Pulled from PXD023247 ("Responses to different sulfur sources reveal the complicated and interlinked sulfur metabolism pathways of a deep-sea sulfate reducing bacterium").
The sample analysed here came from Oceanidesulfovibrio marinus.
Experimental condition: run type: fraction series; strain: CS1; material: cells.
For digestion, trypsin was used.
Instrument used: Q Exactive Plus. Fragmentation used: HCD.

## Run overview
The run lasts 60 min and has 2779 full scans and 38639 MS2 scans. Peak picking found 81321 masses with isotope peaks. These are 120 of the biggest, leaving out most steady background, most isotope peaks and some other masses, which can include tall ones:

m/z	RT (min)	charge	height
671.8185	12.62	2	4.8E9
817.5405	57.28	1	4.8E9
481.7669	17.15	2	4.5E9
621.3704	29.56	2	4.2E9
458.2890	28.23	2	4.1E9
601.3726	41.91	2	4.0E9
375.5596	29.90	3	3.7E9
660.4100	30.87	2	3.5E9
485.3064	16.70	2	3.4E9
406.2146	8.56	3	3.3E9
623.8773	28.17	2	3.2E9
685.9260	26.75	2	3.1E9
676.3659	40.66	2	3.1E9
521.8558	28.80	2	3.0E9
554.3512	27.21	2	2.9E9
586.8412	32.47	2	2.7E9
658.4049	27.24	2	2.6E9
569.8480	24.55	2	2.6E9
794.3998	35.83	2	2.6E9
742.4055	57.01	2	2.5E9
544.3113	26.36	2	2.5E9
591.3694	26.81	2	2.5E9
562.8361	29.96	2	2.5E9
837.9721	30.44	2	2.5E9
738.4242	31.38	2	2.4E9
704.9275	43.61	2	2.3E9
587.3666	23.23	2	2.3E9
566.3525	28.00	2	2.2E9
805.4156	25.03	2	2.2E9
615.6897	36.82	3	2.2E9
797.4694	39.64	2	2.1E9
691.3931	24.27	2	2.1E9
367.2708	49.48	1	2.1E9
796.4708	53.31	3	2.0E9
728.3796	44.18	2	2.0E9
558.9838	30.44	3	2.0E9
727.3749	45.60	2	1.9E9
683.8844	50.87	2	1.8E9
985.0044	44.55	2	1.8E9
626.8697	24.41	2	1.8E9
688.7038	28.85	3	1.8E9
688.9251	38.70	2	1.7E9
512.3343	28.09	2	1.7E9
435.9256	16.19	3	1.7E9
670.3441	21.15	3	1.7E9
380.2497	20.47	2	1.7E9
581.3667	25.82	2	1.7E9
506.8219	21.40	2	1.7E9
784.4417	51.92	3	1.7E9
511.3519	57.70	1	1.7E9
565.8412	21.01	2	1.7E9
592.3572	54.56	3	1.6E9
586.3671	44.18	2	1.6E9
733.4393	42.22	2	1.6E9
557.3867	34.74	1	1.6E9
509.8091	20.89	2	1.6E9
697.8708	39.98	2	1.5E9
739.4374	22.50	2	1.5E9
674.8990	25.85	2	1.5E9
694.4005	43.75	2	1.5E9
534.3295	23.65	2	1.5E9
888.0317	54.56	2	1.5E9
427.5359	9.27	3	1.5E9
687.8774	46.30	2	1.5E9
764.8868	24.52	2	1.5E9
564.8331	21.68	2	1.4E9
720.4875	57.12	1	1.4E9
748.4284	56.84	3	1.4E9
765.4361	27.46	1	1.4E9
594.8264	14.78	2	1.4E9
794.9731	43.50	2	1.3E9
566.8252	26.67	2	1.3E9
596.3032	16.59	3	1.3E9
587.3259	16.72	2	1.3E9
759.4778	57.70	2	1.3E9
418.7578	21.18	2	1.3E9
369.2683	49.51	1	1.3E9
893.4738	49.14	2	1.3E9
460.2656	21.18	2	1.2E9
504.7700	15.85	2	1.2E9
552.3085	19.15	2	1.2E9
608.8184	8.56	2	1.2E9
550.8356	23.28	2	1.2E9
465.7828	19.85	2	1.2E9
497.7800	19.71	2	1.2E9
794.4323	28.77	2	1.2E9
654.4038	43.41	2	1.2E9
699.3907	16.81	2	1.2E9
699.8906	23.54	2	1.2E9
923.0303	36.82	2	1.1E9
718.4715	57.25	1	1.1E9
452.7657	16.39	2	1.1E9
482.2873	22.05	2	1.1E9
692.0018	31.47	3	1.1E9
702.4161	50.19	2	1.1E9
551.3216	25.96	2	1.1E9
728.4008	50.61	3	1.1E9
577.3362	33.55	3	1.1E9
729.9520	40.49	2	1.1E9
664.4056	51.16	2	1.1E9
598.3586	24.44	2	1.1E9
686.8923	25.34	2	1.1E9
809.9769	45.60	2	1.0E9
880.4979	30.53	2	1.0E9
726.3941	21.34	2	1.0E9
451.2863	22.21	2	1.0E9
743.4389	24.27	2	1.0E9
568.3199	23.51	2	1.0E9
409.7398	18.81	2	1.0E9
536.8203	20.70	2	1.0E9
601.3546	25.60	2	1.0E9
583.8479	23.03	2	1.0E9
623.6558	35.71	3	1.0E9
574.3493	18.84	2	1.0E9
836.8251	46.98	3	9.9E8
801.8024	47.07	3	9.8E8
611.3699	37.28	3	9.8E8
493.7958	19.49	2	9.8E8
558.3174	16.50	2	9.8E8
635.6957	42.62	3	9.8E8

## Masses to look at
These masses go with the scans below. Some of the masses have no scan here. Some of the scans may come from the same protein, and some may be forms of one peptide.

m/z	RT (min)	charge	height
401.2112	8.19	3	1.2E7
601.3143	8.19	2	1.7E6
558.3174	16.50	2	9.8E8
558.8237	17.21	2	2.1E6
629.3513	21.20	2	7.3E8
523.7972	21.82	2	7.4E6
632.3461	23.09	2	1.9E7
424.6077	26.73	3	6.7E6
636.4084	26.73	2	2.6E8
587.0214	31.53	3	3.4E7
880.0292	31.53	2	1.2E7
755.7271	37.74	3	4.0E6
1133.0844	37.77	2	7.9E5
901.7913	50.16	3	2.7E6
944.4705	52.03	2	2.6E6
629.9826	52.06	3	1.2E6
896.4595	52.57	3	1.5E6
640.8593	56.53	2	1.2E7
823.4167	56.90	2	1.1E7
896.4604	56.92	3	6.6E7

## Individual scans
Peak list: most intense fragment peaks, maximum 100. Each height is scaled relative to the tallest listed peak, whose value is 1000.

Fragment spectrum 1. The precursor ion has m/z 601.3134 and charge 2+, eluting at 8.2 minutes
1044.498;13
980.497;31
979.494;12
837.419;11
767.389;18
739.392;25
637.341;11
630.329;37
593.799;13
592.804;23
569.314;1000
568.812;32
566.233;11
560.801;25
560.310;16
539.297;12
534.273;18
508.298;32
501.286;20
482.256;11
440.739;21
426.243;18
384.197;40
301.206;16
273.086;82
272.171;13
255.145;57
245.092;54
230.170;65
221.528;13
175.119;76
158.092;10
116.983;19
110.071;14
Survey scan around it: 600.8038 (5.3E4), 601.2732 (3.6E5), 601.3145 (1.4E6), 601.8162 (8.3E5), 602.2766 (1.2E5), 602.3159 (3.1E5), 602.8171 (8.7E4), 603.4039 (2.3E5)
Peak identities: y1 at 175.119 | b1 at 301.206 | b3 at 501.286 | b4 at 630.329 | b5 at 767.389 | b5^2+ at 384.197 | b6^2+ at 440.739 | y1-NH3 at 158.092 | y4-CH4SO at 508.298 | y5-CH4SO at 637.341 | y7-CH4SO at 837.419 | a5 at 739.392 | prec-CH4SO^2+ at 569.314 | prec-NH3^2+ at 592.804 | immonium H at 110.071 | tag ion at 230.170
Best hit: (+229.16)-AAEEHLM(+15.99)R
Probability: 0.90
Source protein: SDR family NAD(P)-dependent oxidoreductase (E8L03_09485, A0ABX6NEX9)

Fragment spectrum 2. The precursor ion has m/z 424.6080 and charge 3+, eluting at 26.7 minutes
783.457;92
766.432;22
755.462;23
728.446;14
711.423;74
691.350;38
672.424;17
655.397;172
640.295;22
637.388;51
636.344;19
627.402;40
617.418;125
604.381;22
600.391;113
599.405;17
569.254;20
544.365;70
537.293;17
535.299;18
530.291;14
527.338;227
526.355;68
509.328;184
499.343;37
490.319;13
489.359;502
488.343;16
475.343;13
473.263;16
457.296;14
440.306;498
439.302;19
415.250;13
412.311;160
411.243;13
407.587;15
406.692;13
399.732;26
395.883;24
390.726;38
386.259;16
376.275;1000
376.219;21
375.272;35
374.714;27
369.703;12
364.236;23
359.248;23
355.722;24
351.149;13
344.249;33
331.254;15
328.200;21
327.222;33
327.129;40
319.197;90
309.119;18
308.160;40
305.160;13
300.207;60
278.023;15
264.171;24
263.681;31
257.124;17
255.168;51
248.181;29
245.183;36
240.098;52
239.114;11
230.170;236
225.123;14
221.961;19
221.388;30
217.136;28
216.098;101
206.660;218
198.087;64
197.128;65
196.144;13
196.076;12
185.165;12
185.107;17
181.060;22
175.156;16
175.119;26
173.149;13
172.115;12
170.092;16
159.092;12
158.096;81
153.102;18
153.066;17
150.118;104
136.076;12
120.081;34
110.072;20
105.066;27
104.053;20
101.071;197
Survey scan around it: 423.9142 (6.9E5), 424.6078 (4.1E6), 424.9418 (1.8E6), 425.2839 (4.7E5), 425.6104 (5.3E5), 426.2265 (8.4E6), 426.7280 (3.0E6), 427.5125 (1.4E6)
Peak identities: y1 at 376.275 | y2 at 489.359 | y2^2+ at 245.183 | y3 at 617.418 | b1 at 327.222 | b2 at 440.306 | b3 at 527.338 | b4 at 655.397 | b5 at 783.457 | y1-NH3 at 359.248 | y3-H2O at 599.405 | y3-NH3 at 600.391 | y4-NH3 at 728.446 | b3-H2O at 509.328 | b4-H2O at 637.388 | b5-NH3 at 766.432 | a2 at 412.311 | a3 at 499.343 | a4 at 627.402 | a5 at 755.462 | int. SQ-H2O at 198.087 | int. SQ at 216.098 | int. QQ at 257.124 | immonium Q at 101.071 | tag ion at 230.170
Best hit: (+229.16)-PISQQLK(+229.16)
Probability: 0.99
Source protein: 3-phosphoshikimate 1-carboxyvinyltransferase (aroA, A0ABX6NGV2)

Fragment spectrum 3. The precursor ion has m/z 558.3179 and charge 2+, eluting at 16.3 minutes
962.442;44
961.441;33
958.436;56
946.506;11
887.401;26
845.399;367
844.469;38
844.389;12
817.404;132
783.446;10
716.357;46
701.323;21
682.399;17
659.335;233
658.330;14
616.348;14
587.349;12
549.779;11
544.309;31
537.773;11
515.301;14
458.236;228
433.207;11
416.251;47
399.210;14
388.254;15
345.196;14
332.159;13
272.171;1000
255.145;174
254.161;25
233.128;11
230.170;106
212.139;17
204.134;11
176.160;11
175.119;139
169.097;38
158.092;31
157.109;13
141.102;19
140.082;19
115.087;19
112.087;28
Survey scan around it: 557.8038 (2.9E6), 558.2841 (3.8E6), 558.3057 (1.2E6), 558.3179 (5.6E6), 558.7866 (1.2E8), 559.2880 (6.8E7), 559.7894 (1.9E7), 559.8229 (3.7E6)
Peak identities: y1 at 175.119 | y2 at 272.171 | b1 at 345.196 | b3 at 515.301 | b4 at 616.348 | y1-H2O at 157.109 | y1-NH3 at 158.092 | y2-H2O at 254.161 | y2-NH3 at 255.145 | immonium R-NH3 at 112.087 | tag ion at 230.170
Best hit: (+229.16)-DAVTVEPR
Probability: 0.75
Source protein: 3-phosphoshikimate 1-carboxyvinyltransferase (aroA, A0ABX6NGV2), if the peptide is right
Probable second peptide in the scan: (+229.16)-WQDGEPR, 2+, precursor 558.79. Ions: y4 at 458.236 | b2 at 544.309 | b3 at 659.335 | y6 at 701.323 | b4 at 716.357 | b5 at 845.399

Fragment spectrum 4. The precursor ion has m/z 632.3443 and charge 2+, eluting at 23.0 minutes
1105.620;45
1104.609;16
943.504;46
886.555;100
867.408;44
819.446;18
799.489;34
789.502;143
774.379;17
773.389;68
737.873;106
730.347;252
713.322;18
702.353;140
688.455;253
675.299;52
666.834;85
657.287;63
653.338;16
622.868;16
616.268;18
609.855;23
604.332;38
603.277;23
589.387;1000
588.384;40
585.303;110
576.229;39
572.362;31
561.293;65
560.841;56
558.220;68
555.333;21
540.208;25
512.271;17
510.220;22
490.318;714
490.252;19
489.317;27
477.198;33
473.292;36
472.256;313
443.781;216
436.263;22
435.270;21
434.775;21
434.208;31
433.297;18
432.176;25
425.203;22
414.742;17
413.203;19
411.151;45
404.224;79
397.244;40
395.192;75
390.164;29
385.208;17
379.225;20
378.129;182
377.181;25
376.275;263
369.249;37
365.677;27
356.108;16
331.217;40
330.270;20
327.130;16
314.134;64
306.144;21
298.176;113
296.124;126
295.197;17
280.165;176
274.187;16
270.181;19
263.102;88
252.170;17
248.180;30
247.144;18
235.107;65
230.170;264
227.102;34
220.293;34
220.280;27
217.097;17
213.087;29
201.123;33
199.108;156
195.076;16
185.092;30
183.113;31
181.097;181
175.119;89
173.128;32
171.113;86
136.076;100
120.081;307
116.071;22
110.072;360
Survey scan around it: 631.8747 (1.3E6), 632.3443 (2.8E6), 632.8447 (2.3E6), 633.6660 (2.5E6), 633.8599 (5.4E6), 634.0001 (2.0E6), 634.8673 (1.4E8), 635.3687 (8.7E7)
Peak identities: y1 at 376.275 | y2 at 490.318 | y3 at 589.387 | y4 at 688.455 | y5 at 789.502 | y6 at 886.555 | y6^2+ at 443.781 | b2 at 263.102 | b3 at 378.129 | b5 at 576.229 | b6 at 675.299 | y2-NH3 at 473.292 | y3-NH3 at 572.362 | y6-H2O^2+ at 434.775 | y6-NH3^2+ at 435.270 | b5-H2O at 558.220 | b6-H2O at 657.287 | a2 at 235.107 | int. PT-CO at 171.113 | int. TV-CO at 173.128 | int. PT-H2O at 181.097 | int. TV-H2O at 183.113 | int. DP-CO at 185.092 | int. PT at 199.108 | int. TV at 201.123 | int. DP at 213.087 | int. PTV-H2O at 280.165 | int. DPT-H2O at 296.124 | int. PTV at 298.176 | int. DPT at 314.134 | int. PTVV at 397.244 | int. DPTV at 413.203 | immonium F at 120.081 | tag ion at 230.170
Best hit: FDDPTVVNK(+229.16)
Probability: 0.99
Source protein: 3-phosphoshikimate 1-carboxyvinyltransferase (aroA, A0ABX6NGV2)

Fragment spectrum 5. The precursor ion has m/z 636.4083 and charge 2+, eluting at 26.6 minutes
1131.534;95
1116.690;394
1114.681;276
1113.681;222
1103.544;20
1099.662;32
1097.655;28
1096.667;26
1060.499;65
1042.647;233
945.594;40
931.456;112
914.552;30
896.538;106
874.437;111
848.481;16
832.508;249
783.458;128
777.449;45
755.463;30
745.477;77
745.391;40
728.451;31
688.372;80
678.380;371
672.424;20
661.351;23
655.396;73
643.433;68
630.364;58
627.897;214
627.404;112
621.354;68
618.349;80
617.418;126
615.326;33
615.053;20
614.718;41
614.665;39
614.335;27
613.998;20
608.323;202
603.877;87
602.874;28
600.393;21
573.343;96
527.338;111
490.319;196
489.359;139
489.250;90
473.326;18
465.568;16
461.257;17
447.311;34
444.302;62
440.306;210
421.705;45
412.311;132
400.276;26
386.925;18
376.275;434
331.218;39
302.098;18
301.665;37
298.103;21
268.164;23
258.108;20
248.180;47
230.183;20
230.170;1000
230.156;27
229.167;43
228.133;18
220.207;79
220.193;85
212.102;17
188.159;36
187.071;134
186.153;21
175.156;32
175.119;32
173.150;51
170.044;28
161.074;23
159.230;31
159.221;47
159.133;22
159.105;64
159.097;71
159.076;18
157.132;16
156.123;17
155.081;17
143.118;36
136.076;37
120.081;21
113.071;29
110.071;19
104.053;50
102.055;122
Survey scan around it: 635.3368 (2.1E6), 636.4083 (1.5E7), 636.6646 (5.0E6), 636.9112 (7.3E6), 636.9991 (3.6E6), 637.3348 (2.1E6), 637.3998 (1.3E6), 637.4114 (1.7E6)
Same neutral mass as scan 2, at another charge and at about the same time. Recurring here: that scan's b2, b3, b4, b5, y1, y2 and y3.
Peak identities: y1 at 376.275 | y2 at 489.359 | y3 at 617.418 | y4 at 745.477 | y5 at 832.508 | y6 at 945.594 | b2 at 440.306 | b3 at 527.338 | b4 at 655.396 | b5 at 783.458 | b6 at 896.538 | y3-NH3 at 600.393 | y4-NH3 at 728.451 | a2 at 412.311 | a5 at 755.463 | prec-H2O^2+ at 627.404 | prec-NH3^2+ at 627.897 | tag ion at 230.170
Best hit: (+229.16)-PISQQLK(+229.16)
Probability: 0.99
Source protein: 3-phosphoshikimate 1-carboxyvinyltransferase (aroA, A0ABX6NGV2)

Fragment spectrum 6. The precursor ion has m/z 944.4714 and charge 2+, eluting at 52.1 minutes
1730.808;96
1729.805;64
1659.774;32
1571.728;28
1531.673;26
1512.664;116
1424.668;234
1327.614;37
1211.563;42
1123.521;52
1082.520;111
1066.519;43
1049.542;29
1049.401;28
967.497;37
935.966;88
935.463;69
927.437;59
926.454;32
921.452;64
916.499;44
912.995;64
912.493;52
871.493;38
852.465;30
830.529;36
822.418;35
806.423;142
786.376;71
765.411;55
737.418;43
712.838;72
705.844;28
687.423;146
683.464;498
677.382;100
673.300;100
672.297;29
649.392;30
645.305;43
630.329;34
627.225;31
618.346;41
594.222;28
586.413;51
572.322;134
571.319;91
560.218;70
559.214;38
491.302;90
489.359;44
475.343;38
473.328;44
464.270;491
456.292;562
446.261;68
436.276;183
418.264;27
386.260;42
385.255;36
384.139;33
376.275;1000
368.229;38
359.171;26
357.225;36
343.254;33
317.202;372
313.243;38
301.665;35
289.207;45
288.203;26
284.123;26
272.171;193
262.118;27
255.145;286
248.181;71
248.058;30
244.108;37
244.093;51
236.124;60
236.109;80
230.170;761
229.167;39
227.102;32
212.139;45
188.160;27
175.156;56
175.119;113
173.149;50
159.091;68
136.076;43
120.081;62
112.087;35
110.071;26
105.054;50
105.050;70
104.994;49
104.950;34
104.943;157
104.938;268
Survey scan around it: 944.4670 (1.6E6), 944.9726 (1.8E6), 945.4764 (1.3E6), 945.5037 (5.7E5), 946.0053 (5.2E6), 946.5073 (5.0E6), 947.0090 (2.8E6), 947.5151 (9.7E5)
Peak identities: y1 at 376.275 | y2 at 491.302 | y3 at 677.382 | y4 at 806.423 | y5 at 921.452 | y6 at 1123.521 | y8 at 1327.614 | y9 at 1424.668 | y9^2+ at 712.838 | y10 at 1571.728 | y10^2+ at 786.376 | b1 at 317.202 | b2 at 464.270 | b4 at 618.346 | b5 at 765.411 | b7 at 1082.520 | b8 at 1211.563 | b10 at 1512.664 | b2-H2O at 446.261 | a1 at 289.207 | a2 at 436.276 | a5 at 737.418 | prec-H2O^2+ at 935.463 | int. FW(+15.99)DE at 594.222 | immonium F at 120.081 | immonium W at 159.091 | tag ion at 230.170 | prec-H2O^2+ isotope at 935.966
Best hit: (+229.16)-SFPGFW(+15.99)DEWDK(+229.16)
Probability: 0.90
Source protein: 3-phosphoshikimate 1-carboxyvinyltransferase (aroA, A0ABX6NGV2)

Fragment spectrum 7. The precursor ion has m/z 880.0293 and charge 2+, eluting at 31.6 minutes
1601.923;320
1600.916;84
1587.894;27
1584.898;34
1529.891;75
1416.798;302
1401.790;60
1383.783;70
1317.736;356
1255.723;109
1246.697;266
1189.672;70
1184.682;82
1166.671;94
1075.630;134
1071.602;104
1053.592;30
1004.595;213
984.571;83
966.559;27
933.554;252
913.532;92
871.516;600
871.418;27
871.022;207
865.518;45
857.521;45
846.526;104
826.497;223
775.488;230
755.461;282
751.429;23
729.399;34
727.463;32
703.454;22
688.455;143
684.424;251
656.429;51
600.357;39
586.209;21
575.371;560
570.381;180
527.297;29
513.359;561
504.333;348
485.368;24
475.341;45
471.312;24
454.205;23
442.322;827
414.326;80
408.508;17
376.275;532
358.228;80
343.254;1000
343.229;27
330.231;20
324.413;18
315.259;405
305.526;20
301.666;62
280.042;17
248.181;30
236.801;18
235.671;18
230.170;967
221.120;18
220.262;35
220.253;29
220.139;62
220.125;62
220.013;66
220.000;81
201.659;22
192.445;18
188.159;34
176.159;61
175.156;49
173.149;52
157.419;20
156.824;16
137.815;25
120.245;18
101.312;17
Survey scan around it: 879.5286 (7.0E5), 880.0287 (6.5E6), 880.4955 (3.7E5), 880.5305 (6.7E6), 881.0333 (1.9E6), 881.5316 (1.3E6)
Peak identities: y1 at 376.275 | y2 at 504.333 | y3 at 575.371 | y4 at 688.455 | y5 at 775.488 | y6 at 846.526 | y7 at 933.554 | y8 at 1004.595 | y9 at 1075.630 | y10 at 1189.672 | y11 at 1246.697 | y12 at 1317.736 | y13 at 1416.798 | b1 at 343.254 | b2 at 442.322 | b3 at 513.359 | b4 at 570.381 | b5 at 684.424 | b6 at 755.461 | b7 at 826.497 | b8 at 913.532 | b9 at 984.571 | b10 at 1071.602 | b11 at 1184.682 | b12 at 1255.723 | b13 at 1383.783 | b9-H2O at 966.559 | b10-H2O at 1053.592 | b11-H2O at 1166.671 | a1 at 315.259 | a2 at 414.326 | a3 at 485.368 | a5 at 656.429 | a6 at 727.463 | prec-H2O^2+ at 871.022 | prec-NH3^2+ at 871.516 | tag ion at 230.170
Best hit: (+229.16)-IVAGNAASASIAQK(+229.16)
Probability: 0.99
Source protein: SDR family NAD(P)-dependent oxidoreductase (E8L03_09485, A0ABX6NEX9)

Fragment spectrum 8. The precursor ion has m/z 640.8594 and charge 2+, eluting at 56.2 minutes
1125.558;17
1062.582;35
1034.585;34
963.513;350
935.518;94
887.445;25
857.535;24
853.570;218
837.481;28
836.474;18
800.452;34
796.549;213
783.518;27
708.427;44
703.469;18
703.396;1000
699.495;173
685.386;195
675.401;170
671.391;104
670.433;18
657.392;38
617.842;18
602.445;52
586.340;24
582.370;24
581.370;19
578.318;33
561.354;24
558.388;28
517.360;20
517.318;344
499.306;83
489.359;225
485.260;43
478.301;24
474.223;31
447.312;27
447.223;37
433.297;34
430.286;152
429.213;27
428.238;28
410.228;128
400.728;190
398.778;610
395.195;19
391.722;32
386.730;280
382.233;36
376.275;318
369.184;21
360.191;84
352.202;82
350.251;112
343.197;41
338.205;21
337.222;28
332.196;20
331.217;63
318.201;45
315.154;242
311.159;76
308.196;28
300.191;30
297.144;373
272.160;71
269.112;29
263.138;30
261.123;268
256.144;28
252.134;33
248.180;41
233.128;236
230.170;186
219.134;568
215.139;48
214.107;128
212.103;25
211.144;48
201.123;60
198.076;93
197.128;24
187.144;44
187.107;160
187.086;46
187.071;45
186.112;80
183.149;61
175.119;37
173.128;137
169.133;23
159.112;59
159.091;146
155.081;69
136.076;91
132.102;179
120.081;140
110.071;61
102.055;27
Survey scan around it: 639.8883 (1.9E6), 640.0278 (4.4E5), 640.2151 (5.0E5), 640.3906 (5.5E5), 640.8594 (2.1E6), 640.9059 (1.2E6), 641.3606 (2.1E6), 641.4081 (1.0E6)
Peak identities: y1 at 132.102 | y2 at 219.134 | y3 at 318.201 | y5 at 578.318 | b1 at 331.217 | b2 at 430.286 | b3 at 517.318 | b4 at 703.396 | b5 at 800.452 | b6 at 963.513 | b7 at 1062.582 | y2-H2O at 201.123 | y3-H2O at 300.191 | b3-H2O at 499.306 | b4-H2O at 685.386 | a4 at 675.401 | a6 at 935.518 | a7 at 1034.585 | int. PYV at 360.191 | int. PYVS at 447.223 | immonium Y at 136.076 | immonium W at 159.091 | tag ion at 230.170
Best hit: (+229.16)-TVSWPYVSL
Probability: 0.99
Source protein: 3-phosphoshikimate 1-carboxyvinyltransferase (aroA, A0ABX6NGV2)

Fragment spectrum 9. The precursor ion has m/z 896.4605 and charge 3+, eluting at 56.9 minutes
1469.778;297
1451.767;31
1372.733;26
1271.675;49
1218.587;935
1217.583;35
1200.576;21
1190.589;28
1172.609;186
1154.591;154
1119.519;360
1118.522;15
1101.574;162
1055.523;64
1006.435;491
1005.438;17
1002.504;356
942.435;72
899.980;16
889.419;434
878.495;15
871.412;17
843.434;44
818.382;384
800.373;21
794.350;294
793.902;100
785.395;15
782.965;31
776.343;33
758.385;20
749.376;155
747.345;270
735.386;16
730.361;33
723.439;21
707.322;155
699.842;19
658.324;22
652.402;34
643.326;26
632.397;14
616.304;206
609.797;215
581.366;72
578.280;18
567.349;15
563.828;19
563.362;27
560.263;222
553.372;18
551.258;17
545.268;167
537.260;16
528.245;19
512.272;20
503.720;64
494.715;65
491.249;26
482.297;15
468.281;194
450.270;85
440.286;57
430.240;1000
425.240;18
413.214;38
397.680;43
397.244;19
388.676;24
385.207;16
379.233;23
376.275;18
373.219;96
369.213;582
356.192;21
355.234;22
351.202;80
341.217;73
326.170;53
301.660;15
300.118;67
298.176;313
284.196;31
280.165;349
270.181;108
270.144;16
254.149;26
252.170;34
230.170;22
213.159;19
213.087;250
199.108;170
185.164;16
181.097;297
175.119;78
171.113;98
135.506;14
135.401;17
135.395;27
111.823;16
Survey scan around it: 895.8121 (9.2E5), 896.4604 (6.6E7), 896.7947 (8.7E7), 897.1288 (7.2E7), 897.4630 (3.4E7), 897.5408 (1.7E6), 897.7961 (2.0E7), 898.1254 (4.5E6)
Peak identities: y1 at 175.119 | y3 at 373.219 | y4 at 430.240 | y5 at 545.268 | y6 at 616.304 | y7 at 747.345 | y8 at 818.382 | y9 at 889.419 | y10 at 1002.504 | y11 at 1101.574 | y12 at 1172.609 | y13 at 1271.675 | y14 at 1372.733 | y15 at 1469.778 | y15^2+ at 735.386 | b2 at 491.249 | b3 at 578.280 | b4 at 707.322 | b5 at 794.350 | b7 at 1006.435 | b8 at 1119.519 | b9 at 1218.587 | y3-NH3 at 356.192 | y4-NH3 at 413.214 | y5-NH3 at 528.245 | y8-H2O at 800.373 | y9-H2O at 871.412 | y12-H2O at 1154.591 | y15-H2O at 1451.767 | b4-CH4SO at 643.326 | b5-CH4SO at 730.361 | b5-H2O at 776.343 | b7-CH4SO at 942.435 | b8-CH4SO at 1055.523 | b9-H2O at 1200.576 | a9 at 1190.589 | int. VA at 171.113 | int. PT-H2O at 181.097 | int. IV-CO at 185.164 | int. PT at 199.108 | int. PD at 213.087 | int. IV at 213.159 | int. VAV at 270.181 | int. VPT-H2O at 280.165 | int. AVL at 284.196 | int. VPT at 298.176 | int. SPD at 300.118 | int. PDI at 326.170 | int. AVLA at 355.234 | int. PTVA at 369.213 | int. VPTV at 397.244 | int. PDIV at 425.240 | int. PTVAV at 468.281 | int. PTVAVL at 581.366 | tag ion at 230.170
Best hit: (+229.16)-NM(+15.99)SESPDIVPTVAVLAAMADGPTR
Probability: 0.99
Source protein: 3-phosphoshikimate 1-carboxyvinyltransferase (aroA, A0ABX6NGV2)

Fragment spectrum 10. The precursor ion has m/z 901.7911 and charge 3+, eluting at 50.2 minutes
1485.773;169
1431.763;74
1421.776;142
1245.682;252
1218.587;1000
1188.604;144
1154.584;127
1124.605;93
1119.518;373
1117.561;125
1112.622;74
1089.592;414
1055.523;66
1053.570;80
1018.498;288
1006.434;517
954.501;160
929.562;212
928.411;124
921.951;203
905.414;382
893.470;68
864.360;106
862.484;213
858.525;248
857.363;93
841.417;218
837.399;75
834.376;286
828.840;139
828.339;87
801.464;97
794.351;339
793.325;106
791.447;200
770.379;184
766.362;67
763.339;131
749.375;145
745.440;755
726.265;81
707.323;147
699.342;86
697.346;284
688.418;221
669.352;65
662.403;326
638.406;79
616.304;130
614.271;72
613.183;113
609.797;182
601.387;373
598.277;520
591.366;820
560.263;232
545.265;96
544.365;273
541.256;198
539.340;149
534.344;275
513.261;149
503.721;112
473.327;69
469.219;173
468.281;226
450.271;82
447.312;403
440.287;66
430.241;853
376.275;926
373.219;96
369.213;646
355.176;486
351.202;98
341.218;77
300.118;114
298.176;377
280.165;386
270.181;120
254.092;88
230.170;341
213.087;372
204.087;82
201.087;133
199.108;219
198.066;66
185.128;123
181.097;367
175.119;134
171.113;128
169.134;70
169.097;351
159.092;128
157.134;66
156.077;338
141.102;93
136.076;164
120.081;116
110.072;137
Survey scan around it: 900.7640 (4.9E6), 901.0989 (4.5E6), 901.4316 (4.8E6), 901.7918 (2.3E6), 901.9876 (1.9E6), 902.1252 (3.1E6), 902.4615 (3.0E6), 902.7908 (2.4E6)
Compared with scan 9, the neutral mass is about 15.99 Da heavier. The peaks in common include scan 9's b7, b8, b9, y1, y3, y4, y5 and y6. Shifted by that mass: scan 9's y7 to 763.339, y8 to 834.376, y9 to 905.414, y10 to 1018.498, y11 to 1117.561.
Peak identities: y1 at 175.119 | y3 at 373.219 | y4 at 430.241 | y5 at 545.265 | y6 at 616.304 | y7 at 763.339 | y8 at 834.376 | y9 at 905.414 | y10 at 1018.498 | y11 at 1117.561 | y12 at 1188.604 | y15 at 1485.773 | b4 at 707.323 | b5 at 794.351 | b7 at 1006.434 | b8 at 1119.518 | b9 at 1218.587 | y7-CH4SO at 699.342 | y8-CH4SO at 770.379 | y9-CH4SO at 841.417 | y10-CH4SO at 954.501 | y11-CH4SO at 1053.570 | y12-CH4SO at 1124.605 | y15-CH4SO at 1421.776 | b8-CH4SO at 1055.523 | b9-CH4SO at 1154.584 | a5 at 766.362 | int. VAV at 270.181 | int. VPT-H2O at 280.165 | int. VPT at 298.176 | int. SPD at 300.118 | int. PTVA at 369.213 | int. PTVAV at 468.281 | tag ion at 230.170
Best hit: (+229.16)-NM(+15.99)SESPDIVPTVAVLAAM(+15.99)ADGPTR
Probability: 0.99
Source protein: 3-phosphoshikimate 1-carboxyvinyltransferase (aroA, A0ABX6NGV2)

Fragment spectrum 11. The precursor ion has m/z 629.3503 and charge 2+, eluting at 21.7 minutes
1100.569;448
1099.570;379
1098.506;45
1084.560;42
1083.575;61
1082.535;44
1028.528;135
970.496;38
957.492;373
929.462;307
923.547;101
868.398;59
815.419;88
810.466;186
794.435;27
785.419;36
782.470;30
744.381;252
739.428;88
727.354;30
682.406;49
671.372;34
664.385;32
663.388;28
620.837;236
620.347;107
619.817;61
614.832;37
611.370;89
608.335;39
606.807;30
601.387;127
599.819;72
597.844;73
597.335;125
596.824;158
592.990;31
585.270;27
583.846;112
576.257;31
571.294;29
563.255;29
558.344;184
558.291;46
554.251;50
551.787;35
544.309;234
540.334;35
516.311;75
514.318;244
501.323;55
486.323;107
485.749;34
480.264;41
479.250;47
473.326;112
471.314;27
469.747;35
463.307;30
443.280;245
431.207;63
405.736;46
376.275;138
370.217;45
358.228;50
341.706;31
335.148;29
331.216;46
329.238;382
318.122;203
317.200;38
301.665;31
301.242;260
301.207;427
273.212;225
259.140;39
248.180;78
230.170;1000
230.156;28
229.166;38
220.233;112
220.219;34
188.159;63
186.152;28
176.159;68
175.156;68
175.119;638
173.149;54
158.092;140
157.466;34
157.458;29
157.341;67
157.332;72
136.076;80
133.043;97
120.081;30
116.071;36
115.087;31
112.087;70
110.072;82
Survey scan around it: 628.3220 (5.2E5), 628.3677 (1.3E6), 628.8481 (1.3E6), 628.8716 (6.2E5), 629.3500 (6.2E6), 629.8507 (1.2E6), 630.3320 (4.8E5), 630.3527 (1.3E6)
Peak identities: y1 at 175.119 | y2 at 335.148 | y7 at 744.381 | y8 at 815.419 | y9 at 929.462 | b1 at 329.238 | b2 at 443.280 | b3 at 514.318 | b4 at 611.370 | b5 at 682.406 | b6 at 739.428 | b7 at 810.466 | b8 at 923.547 | b9 at 1083.575 | y1-NH3 at 158.092 | y2-NH3 at 318.122 | y3-NH3 at 431.207 | y7-NH3 at 727.354 | a1 at 301.242 | a3 at 486.323 | a7 at 782.470 | prec-H2O^2+ at 620.347 | prec-NH3^2+ at 620.837 | immonium R-NH3 at 112.087 | immonium C(cam) at 133.043 | tag ion at 230.170
Best hit: (+229.16)-VNAPAGALC(+57.02)R
Probability: 0.99
Source protein: PAS domain-containing protein (DQK91_01835, A0A6P1ZLK2)

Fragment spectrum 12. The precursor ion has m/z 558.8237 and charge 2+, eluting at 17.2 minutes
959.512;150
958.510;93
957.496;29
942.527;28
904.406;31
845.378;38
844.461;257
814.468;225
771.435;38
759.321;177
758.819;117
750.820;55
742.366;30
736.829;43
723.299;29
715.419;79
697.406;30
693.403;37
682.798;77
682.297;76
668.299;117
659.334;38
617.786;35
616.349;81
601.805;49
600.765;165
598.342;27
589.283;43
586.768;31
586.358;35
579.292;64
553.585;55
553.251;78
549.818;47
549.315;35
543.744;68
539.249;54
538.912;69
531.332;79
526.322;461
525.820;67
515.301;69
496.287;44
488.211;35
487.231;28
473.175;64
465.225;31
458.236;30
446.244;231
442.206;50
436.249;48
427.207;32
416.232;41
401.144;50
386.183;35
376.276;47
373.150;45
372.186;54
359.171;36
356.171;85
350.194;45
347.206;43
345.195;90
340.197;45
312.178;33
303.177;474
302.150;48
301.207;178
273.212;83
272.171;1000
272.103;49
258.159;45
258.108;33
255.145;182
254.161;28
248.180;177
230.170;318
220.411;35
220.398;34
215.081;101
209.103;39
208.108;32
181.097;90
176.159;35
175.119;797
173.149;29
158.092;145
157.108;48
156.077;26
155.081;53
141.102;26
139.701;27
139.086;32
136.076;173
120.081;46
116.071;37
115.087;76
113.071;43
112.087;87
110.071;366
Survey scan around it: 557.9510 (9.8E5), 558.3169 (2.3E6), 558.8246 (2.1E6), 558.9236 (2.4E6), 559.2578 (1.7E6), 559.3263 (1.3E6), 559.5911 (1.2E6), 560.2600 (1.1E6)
Peak identities: y1 at 175.119 | y2 at 272.171 | y7 at 771.435 | b1 at 345.195 | b2 at 416.232 | b3 at 515.301 | b4 at 616.349 | b5 at 715.419 | b6 at 844.461 | y1-H2O at 157.108 | y1-NH3 at 158.092 | y2-H2O at 254.161 | y2-NH3 at 255.145 | b4-H2O at 598.342 | b5-H2O at 697.406 | prec-H2O^2+ at 549.315 | immonium R-NH3 at 112.087 | tag ion at 230.170 | prec-H2O^2+ isotope at 549.818
Best hit: (+229.16)-DAVTVEPR via the M+1 peak
Probability: 0.90
Source protein: 3-phosphoshikimate 1-carboxyvinyltransferase (aroA, A0ABX6NGV2)

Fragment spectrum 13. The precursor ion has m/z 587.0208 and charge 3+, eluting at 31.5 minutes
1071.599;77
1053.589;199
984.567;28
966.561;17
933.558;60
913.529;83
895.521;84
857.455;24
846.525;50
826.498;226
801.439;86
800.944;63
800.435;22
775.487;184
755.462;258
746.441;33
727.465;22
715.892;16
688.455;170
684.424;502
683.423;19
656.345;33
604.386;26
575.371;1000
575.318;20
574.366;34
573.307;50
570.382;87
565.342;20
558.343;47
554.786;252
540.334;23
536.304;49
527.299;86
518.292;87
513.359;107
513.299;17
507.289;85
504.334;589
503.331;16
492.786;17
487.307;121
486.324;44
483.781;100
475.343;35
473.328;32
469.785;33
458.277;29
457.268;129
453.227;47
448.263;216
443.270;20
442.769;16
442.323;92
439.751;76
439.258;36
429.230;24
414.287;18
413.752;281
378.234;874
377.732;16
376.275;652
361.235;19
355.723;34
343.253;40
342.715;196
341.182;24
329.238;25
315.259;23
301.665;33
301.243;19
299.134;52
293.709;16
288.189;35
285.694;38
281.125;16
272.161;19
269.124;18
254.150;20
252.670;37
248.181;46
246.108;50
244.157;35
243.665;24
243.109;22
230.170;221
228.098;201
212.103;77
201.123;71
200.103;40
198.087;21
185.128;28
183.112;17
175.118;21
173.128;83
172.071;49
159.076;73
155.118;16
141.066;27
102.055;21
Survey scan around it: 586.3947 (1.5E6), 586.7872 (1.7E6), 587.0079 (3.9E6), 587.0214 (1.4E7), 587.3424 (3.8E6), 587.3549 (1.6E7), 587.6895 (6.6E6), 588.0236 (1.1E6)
Same neutral mass as scan 7, in a different charge state and at about the same time. Shared peaks include scan 7's b10, y1, y2, y3, y4, y5, y6 and y7.
Peak identities: y1 at 376.275 | y2 at 504.334 | y2^2+ at 252.670 | y3 at 575.371 | y3^2+ at 288.189 | y4 at 688.455 | y5 at 775.487 | y6 at 846.525 | y7 at 933.558 | b1 at 343.253 | b2 at 442.323 | b3 at 513.359 | b4 at 570.382 | b5 at 684.424 | b6 at 755.462 | b7 at 826.498 | b8 at 913.529 | b9 at 984.567 | b10 at 1071.599 | y2-H2O at 486.324 | y2-NH3 at 487.307 | y2-NH3^2+ at 244.157 | y3-NH3 at 558.343 | y7-H2O^2+ at 458.277 | b8-H2O at 895.521 | b9-H2O at 966.561 | b10-H2O at 1053.589 | a1 at 315.259 | a6 at 727.465 | int. AS-H2O at 141.066 | int. AS at 159.076 | int. GN at 172.071 | int. SI-CO at 173.128 | int. SI-H2O at 183.112 | int. IA at 185.128 | int. AQ at 200.103 | int. SI at 201.123 | int. SAS-H2O at 228.098 | int. AGN at 243.109 | int. SAS at 246.108 | int. ASI-H2O at 254.150 | int. ASI at 272.161 | tag ion at 230.170
Best hit: (+229.16)-IVAGNAASASIAQK(+229.16)
Probability: 0.99
Source protein: SDR family NAD(P)-dependent oxidoreductase (E8L03_09485, A0ABX6NEX9)

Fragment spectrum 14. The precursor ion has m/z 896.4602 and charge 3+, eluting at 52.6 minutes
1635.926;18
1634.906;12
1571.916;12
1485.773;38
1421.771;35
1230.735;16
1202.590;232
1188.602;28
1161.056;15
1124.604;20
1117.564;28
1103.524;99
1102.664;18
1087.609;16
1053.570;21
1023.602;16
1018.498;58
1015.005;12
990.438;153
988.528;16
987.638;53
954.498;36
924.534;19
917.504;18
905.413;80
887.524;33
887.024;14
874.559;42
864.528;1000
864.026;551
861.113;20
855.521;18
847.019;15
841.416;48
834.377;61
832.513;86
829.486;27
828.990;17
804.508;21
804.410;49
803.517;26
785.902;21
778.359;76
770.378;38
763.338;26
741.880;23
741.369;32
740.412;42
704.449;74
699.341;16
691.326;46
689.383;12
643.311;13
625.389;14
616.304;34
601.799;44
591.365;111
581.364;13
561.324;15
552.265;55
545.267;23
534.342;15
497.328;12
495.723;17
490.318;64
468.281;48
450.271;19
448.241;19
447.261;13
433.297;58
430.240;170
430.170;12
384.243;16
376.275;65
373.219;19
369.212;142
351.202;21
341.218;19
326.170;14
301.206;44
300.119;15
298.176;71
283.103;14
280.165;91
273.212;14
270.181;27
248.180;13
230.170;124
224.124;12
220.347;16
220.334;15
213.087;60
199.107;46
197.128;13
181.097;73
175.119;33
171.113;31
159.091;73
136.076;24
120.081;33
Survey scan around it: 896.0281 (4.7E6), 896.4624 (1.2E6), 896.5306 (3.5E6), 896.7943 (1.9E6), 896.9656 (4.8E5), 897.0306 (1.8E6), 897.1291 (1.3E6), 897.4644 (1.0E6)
Same precursor as scan 9, but 4 min earlier. A modification may sit on another residue here, which would move the fragments between the two sites. The peaks in common include scan 9's y1, y3, y4, y5 and y6.
Peak identities: y1 at 175.119 | y3 at 373.219 | y4 at 430.240 | y5 at 545.267 | y6 at 616.304 | y7 at 763.338 | y8 at 834.377 | y9 at 905.413 | y10 at 1018.498 | y11 at 1117.564 | y12 at 1188.602 | y15 at 1485.773 | b4 at 691.326 | b5 at 778.359 | b7 at 990.438 | b8 at 1103.524 | b9 at 1202.590 | y7-CH4SO at 699.341 | y8-CH4SO at 770.378 | y9-CH4SO at 841.416 | y10-CH4SO at 954.498 | y11-CH4SO at 1053.570 | y12-CH4SO at 1124.604 | y15-CH4SO at 1421.771 | a2 at 447.261 | int. VAV at 270.181 | int. VPT-H2O at 280.165 | int. VPT at 298.176 | int. SPD at 300.119 | int. PDI at 326.170 | int. PTVA at 369.212 | int. PTVAV at 468.281 | int. PTVAVL at 581.364 | tag ion at 230.170
Best hit: (+229.16)-NMSESPDIVPTVAVLAAM(+15.99)ADGPTR
Probability: 0.99
Source protein: 3-phosphoshikimate 1-carboxyvinyltransferase (aroA, A0ABX6NGV2)
Probable second peptide in the scan: (+229.16)-AM(+15.99)LQDIAVLTGGK(+229.16), 2+, precursor 896.03. Ions: y1 at 376.275 | y2 at 433.297 | b2 at 448.241 | y3 at 490.318 | b3 at 561.324 | y4 at 591.365 | b4 at 689.383 | y5 at 704.449 | y6 at 803.517 | b5 at 804.410 | y7 at 874.559 | y8 at 987.638 | b7 at 988.528 | y9 at 1102.664

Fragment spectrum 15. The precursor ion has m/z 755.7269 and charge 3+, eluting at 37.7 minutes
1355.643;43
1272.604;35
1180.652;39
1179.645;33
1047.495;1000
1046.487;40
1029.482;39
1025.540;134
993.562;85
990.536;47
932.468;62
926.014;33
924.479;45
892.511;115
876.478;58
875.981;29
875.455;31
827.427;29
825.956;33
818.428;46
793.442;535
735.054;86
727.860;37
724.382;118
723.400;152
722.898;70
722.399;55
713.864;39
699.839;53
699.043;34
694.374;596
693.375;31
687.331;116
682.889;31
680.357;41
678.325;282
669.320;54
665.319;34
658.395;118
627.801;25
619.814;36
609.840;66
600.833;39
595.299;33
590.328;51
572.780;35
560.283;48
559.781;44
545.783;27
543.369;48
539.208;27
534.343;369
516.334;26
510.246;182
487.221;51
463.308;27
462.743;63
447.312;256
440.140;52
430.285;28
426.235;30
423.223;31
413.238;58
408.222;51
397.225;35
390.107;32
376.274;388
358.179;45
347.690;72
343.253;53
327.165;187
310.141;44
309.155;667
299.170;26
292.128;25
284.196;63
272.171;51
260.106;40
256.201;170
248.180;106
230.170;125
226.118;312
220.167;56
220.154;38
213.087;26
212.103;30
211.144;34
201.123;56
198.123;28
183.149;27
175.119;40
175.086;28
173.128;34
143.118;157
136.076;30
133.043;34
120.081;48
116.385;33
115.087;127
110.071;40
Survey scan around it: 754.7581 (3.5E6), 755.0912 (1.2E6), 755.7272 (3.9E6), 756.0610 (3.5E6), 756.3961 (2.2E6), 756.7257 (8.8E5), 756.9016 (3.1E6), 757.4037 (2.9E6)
Peak identities: y1 at 376.274 | y2 at 447.312 | y3 at 534.343 | y4 at 694.374 | y4^2+ at 347.690 | y5 at 793.442 | y5^2+ at 397.225 | y6 at 892.511 | y7 at 993.562 | y9^2+ at 609.840 | b1 at 343.253 | b2 at 430.285 | b3 at 543.369 | b4 at 658.395 | b5 at 818.428 | b6 at 875.455 | b7 at 932.468 | b8 at 1047.495 | b10 at 1272.604 | y3-H2O at 516.334 | y9-H2O^2+ at 600.833 | b8-H2O at 1029.482 | b11-H2O at 1355.643 | int. SL-CO at 173.128 | int. PQ-CO at 198.123 | int. SL at 201.123 | int. DP at 213.087 | int. PQ at 226.118 | int. VC(+57.02) at 260.106 | int. PQT-H2O at 309.155 | int. PQT at 327.165 | int. DC(+57.02)GG at 390.107 | int. PQTV at 426.235 | immonium C(cam) at 133.043 | tag ion at 230.170
Best hit: (+229.16)-LSLDC(+57.02)GGDPQTVVC(+57.02)SAK(+229.16)
Probability: 0.99
Source protein: PAS domain-containing protein (DQK91_01835, A0A6P1ZLK2)

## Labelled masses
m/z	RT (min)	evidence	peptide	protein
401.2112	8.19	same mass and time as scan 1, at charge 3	(+229.16)-AAEEHLM(+15.99)R	SDR family NAD(P)-dependent oxidoreductase (A0ABX6NEX9)
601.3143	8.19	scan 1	(+229.16)-AAEEHLM(+15.99)R	SDR family NAD(P)-dependent oxidoreductase (A0ABX6NEX9)
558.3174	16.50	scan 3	(+229.16)-DAVTVEPR (uncertain)	aroA, if the peptide is right
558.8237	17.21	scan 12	(+229.16)-DAVTVEPR via the M+1 peak	aroA
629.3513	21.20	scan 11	(+229.16)-VNAPAGALC(+57.02)R	PAS domain-containing protein (A0A6P1ZLK2)
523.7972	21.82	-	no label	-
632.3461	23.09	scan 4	FDDPTVVNK(+229.16)	aroA
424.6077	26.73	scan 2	(+229.16)-PISQQLK(+229.16)	aroA
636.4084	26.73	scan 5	(+229.16)-PISQQLK(+229.16)	aroA
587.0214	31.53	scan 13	(+229.16)-IVAGNAASASIAQK(+229.16)	SDR family NAD(P)-dependent oxidoreductase (A0ABX6NEX9)
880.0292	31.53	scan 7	(+229.16)-IVAGNAASASIAQK(+229.16)	SDR family NAD(P)-dependent oxidoreductase (A0ABX6NEX9)
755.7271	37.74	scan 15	(+229.16)-LSLDC(+57.02)GGDPQTVVC(+57.02)SAK(+229.16)	PAS domain-containing protein (A0A6P1ZLK2)
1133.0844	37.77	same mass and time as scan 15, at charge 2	(+229.16)-LSLDC(+57.02)GGDPQTVVC(+57.02)SAK(+229.16)	PAS domain-containing protein (A0A6P1ZLK2)
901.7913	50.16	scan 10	(+229.16)-NM(+15.99)SESPDIVPTVAVLAAM(+15.99)ADGPTR	aroA
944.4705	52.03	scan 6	(+229.16)-SFPGFW(+15.99)DEWDK(+229.16)	aroA
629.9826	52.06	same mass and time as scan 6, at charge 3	(+229.16)-SFPGFW(+15.99)DEWDK(+229.16)	aroA
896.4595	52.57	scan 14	(+229.16)-NMSESPDIVPTVAVLAAM(+15.99)ADGPTR	aroA
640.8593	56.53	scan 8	(+229.16)-TVSWPYVSL	aroA
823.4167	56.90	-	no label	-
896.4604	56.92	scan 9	(+229.16)-NM(+15.99)SESPDIVPTVAVLAAMADGPTR	aroA

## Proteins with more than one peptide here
- Scans 1, 7 and 13: 2 peptides of SDR family NAD(P)-dependent oxidoreductase (E8L03_09485, A0ABX6NEX9). These scans cover residues 57-70 and 163-170 of its 252 residues.
- Scans 2, 4, 5, 6, 8, 9, 10, 12 and 14: 6 peptides of 3-phosphoshikimate 1-carboxyvinyltransferase (aroA, A0ABX6NGV2). These scans cover residues 197-205, 313-320, 328-351, 393-399 and 429-448 of its 455 residues. Scan 3 may belong here too.
- Scans 11 and 15: 2 peptides of PAS domain-containing protein (DQK91_01835, A0A6P1ZLK2). These scans cover residues 154-163 and 203-219 of its 568 residues.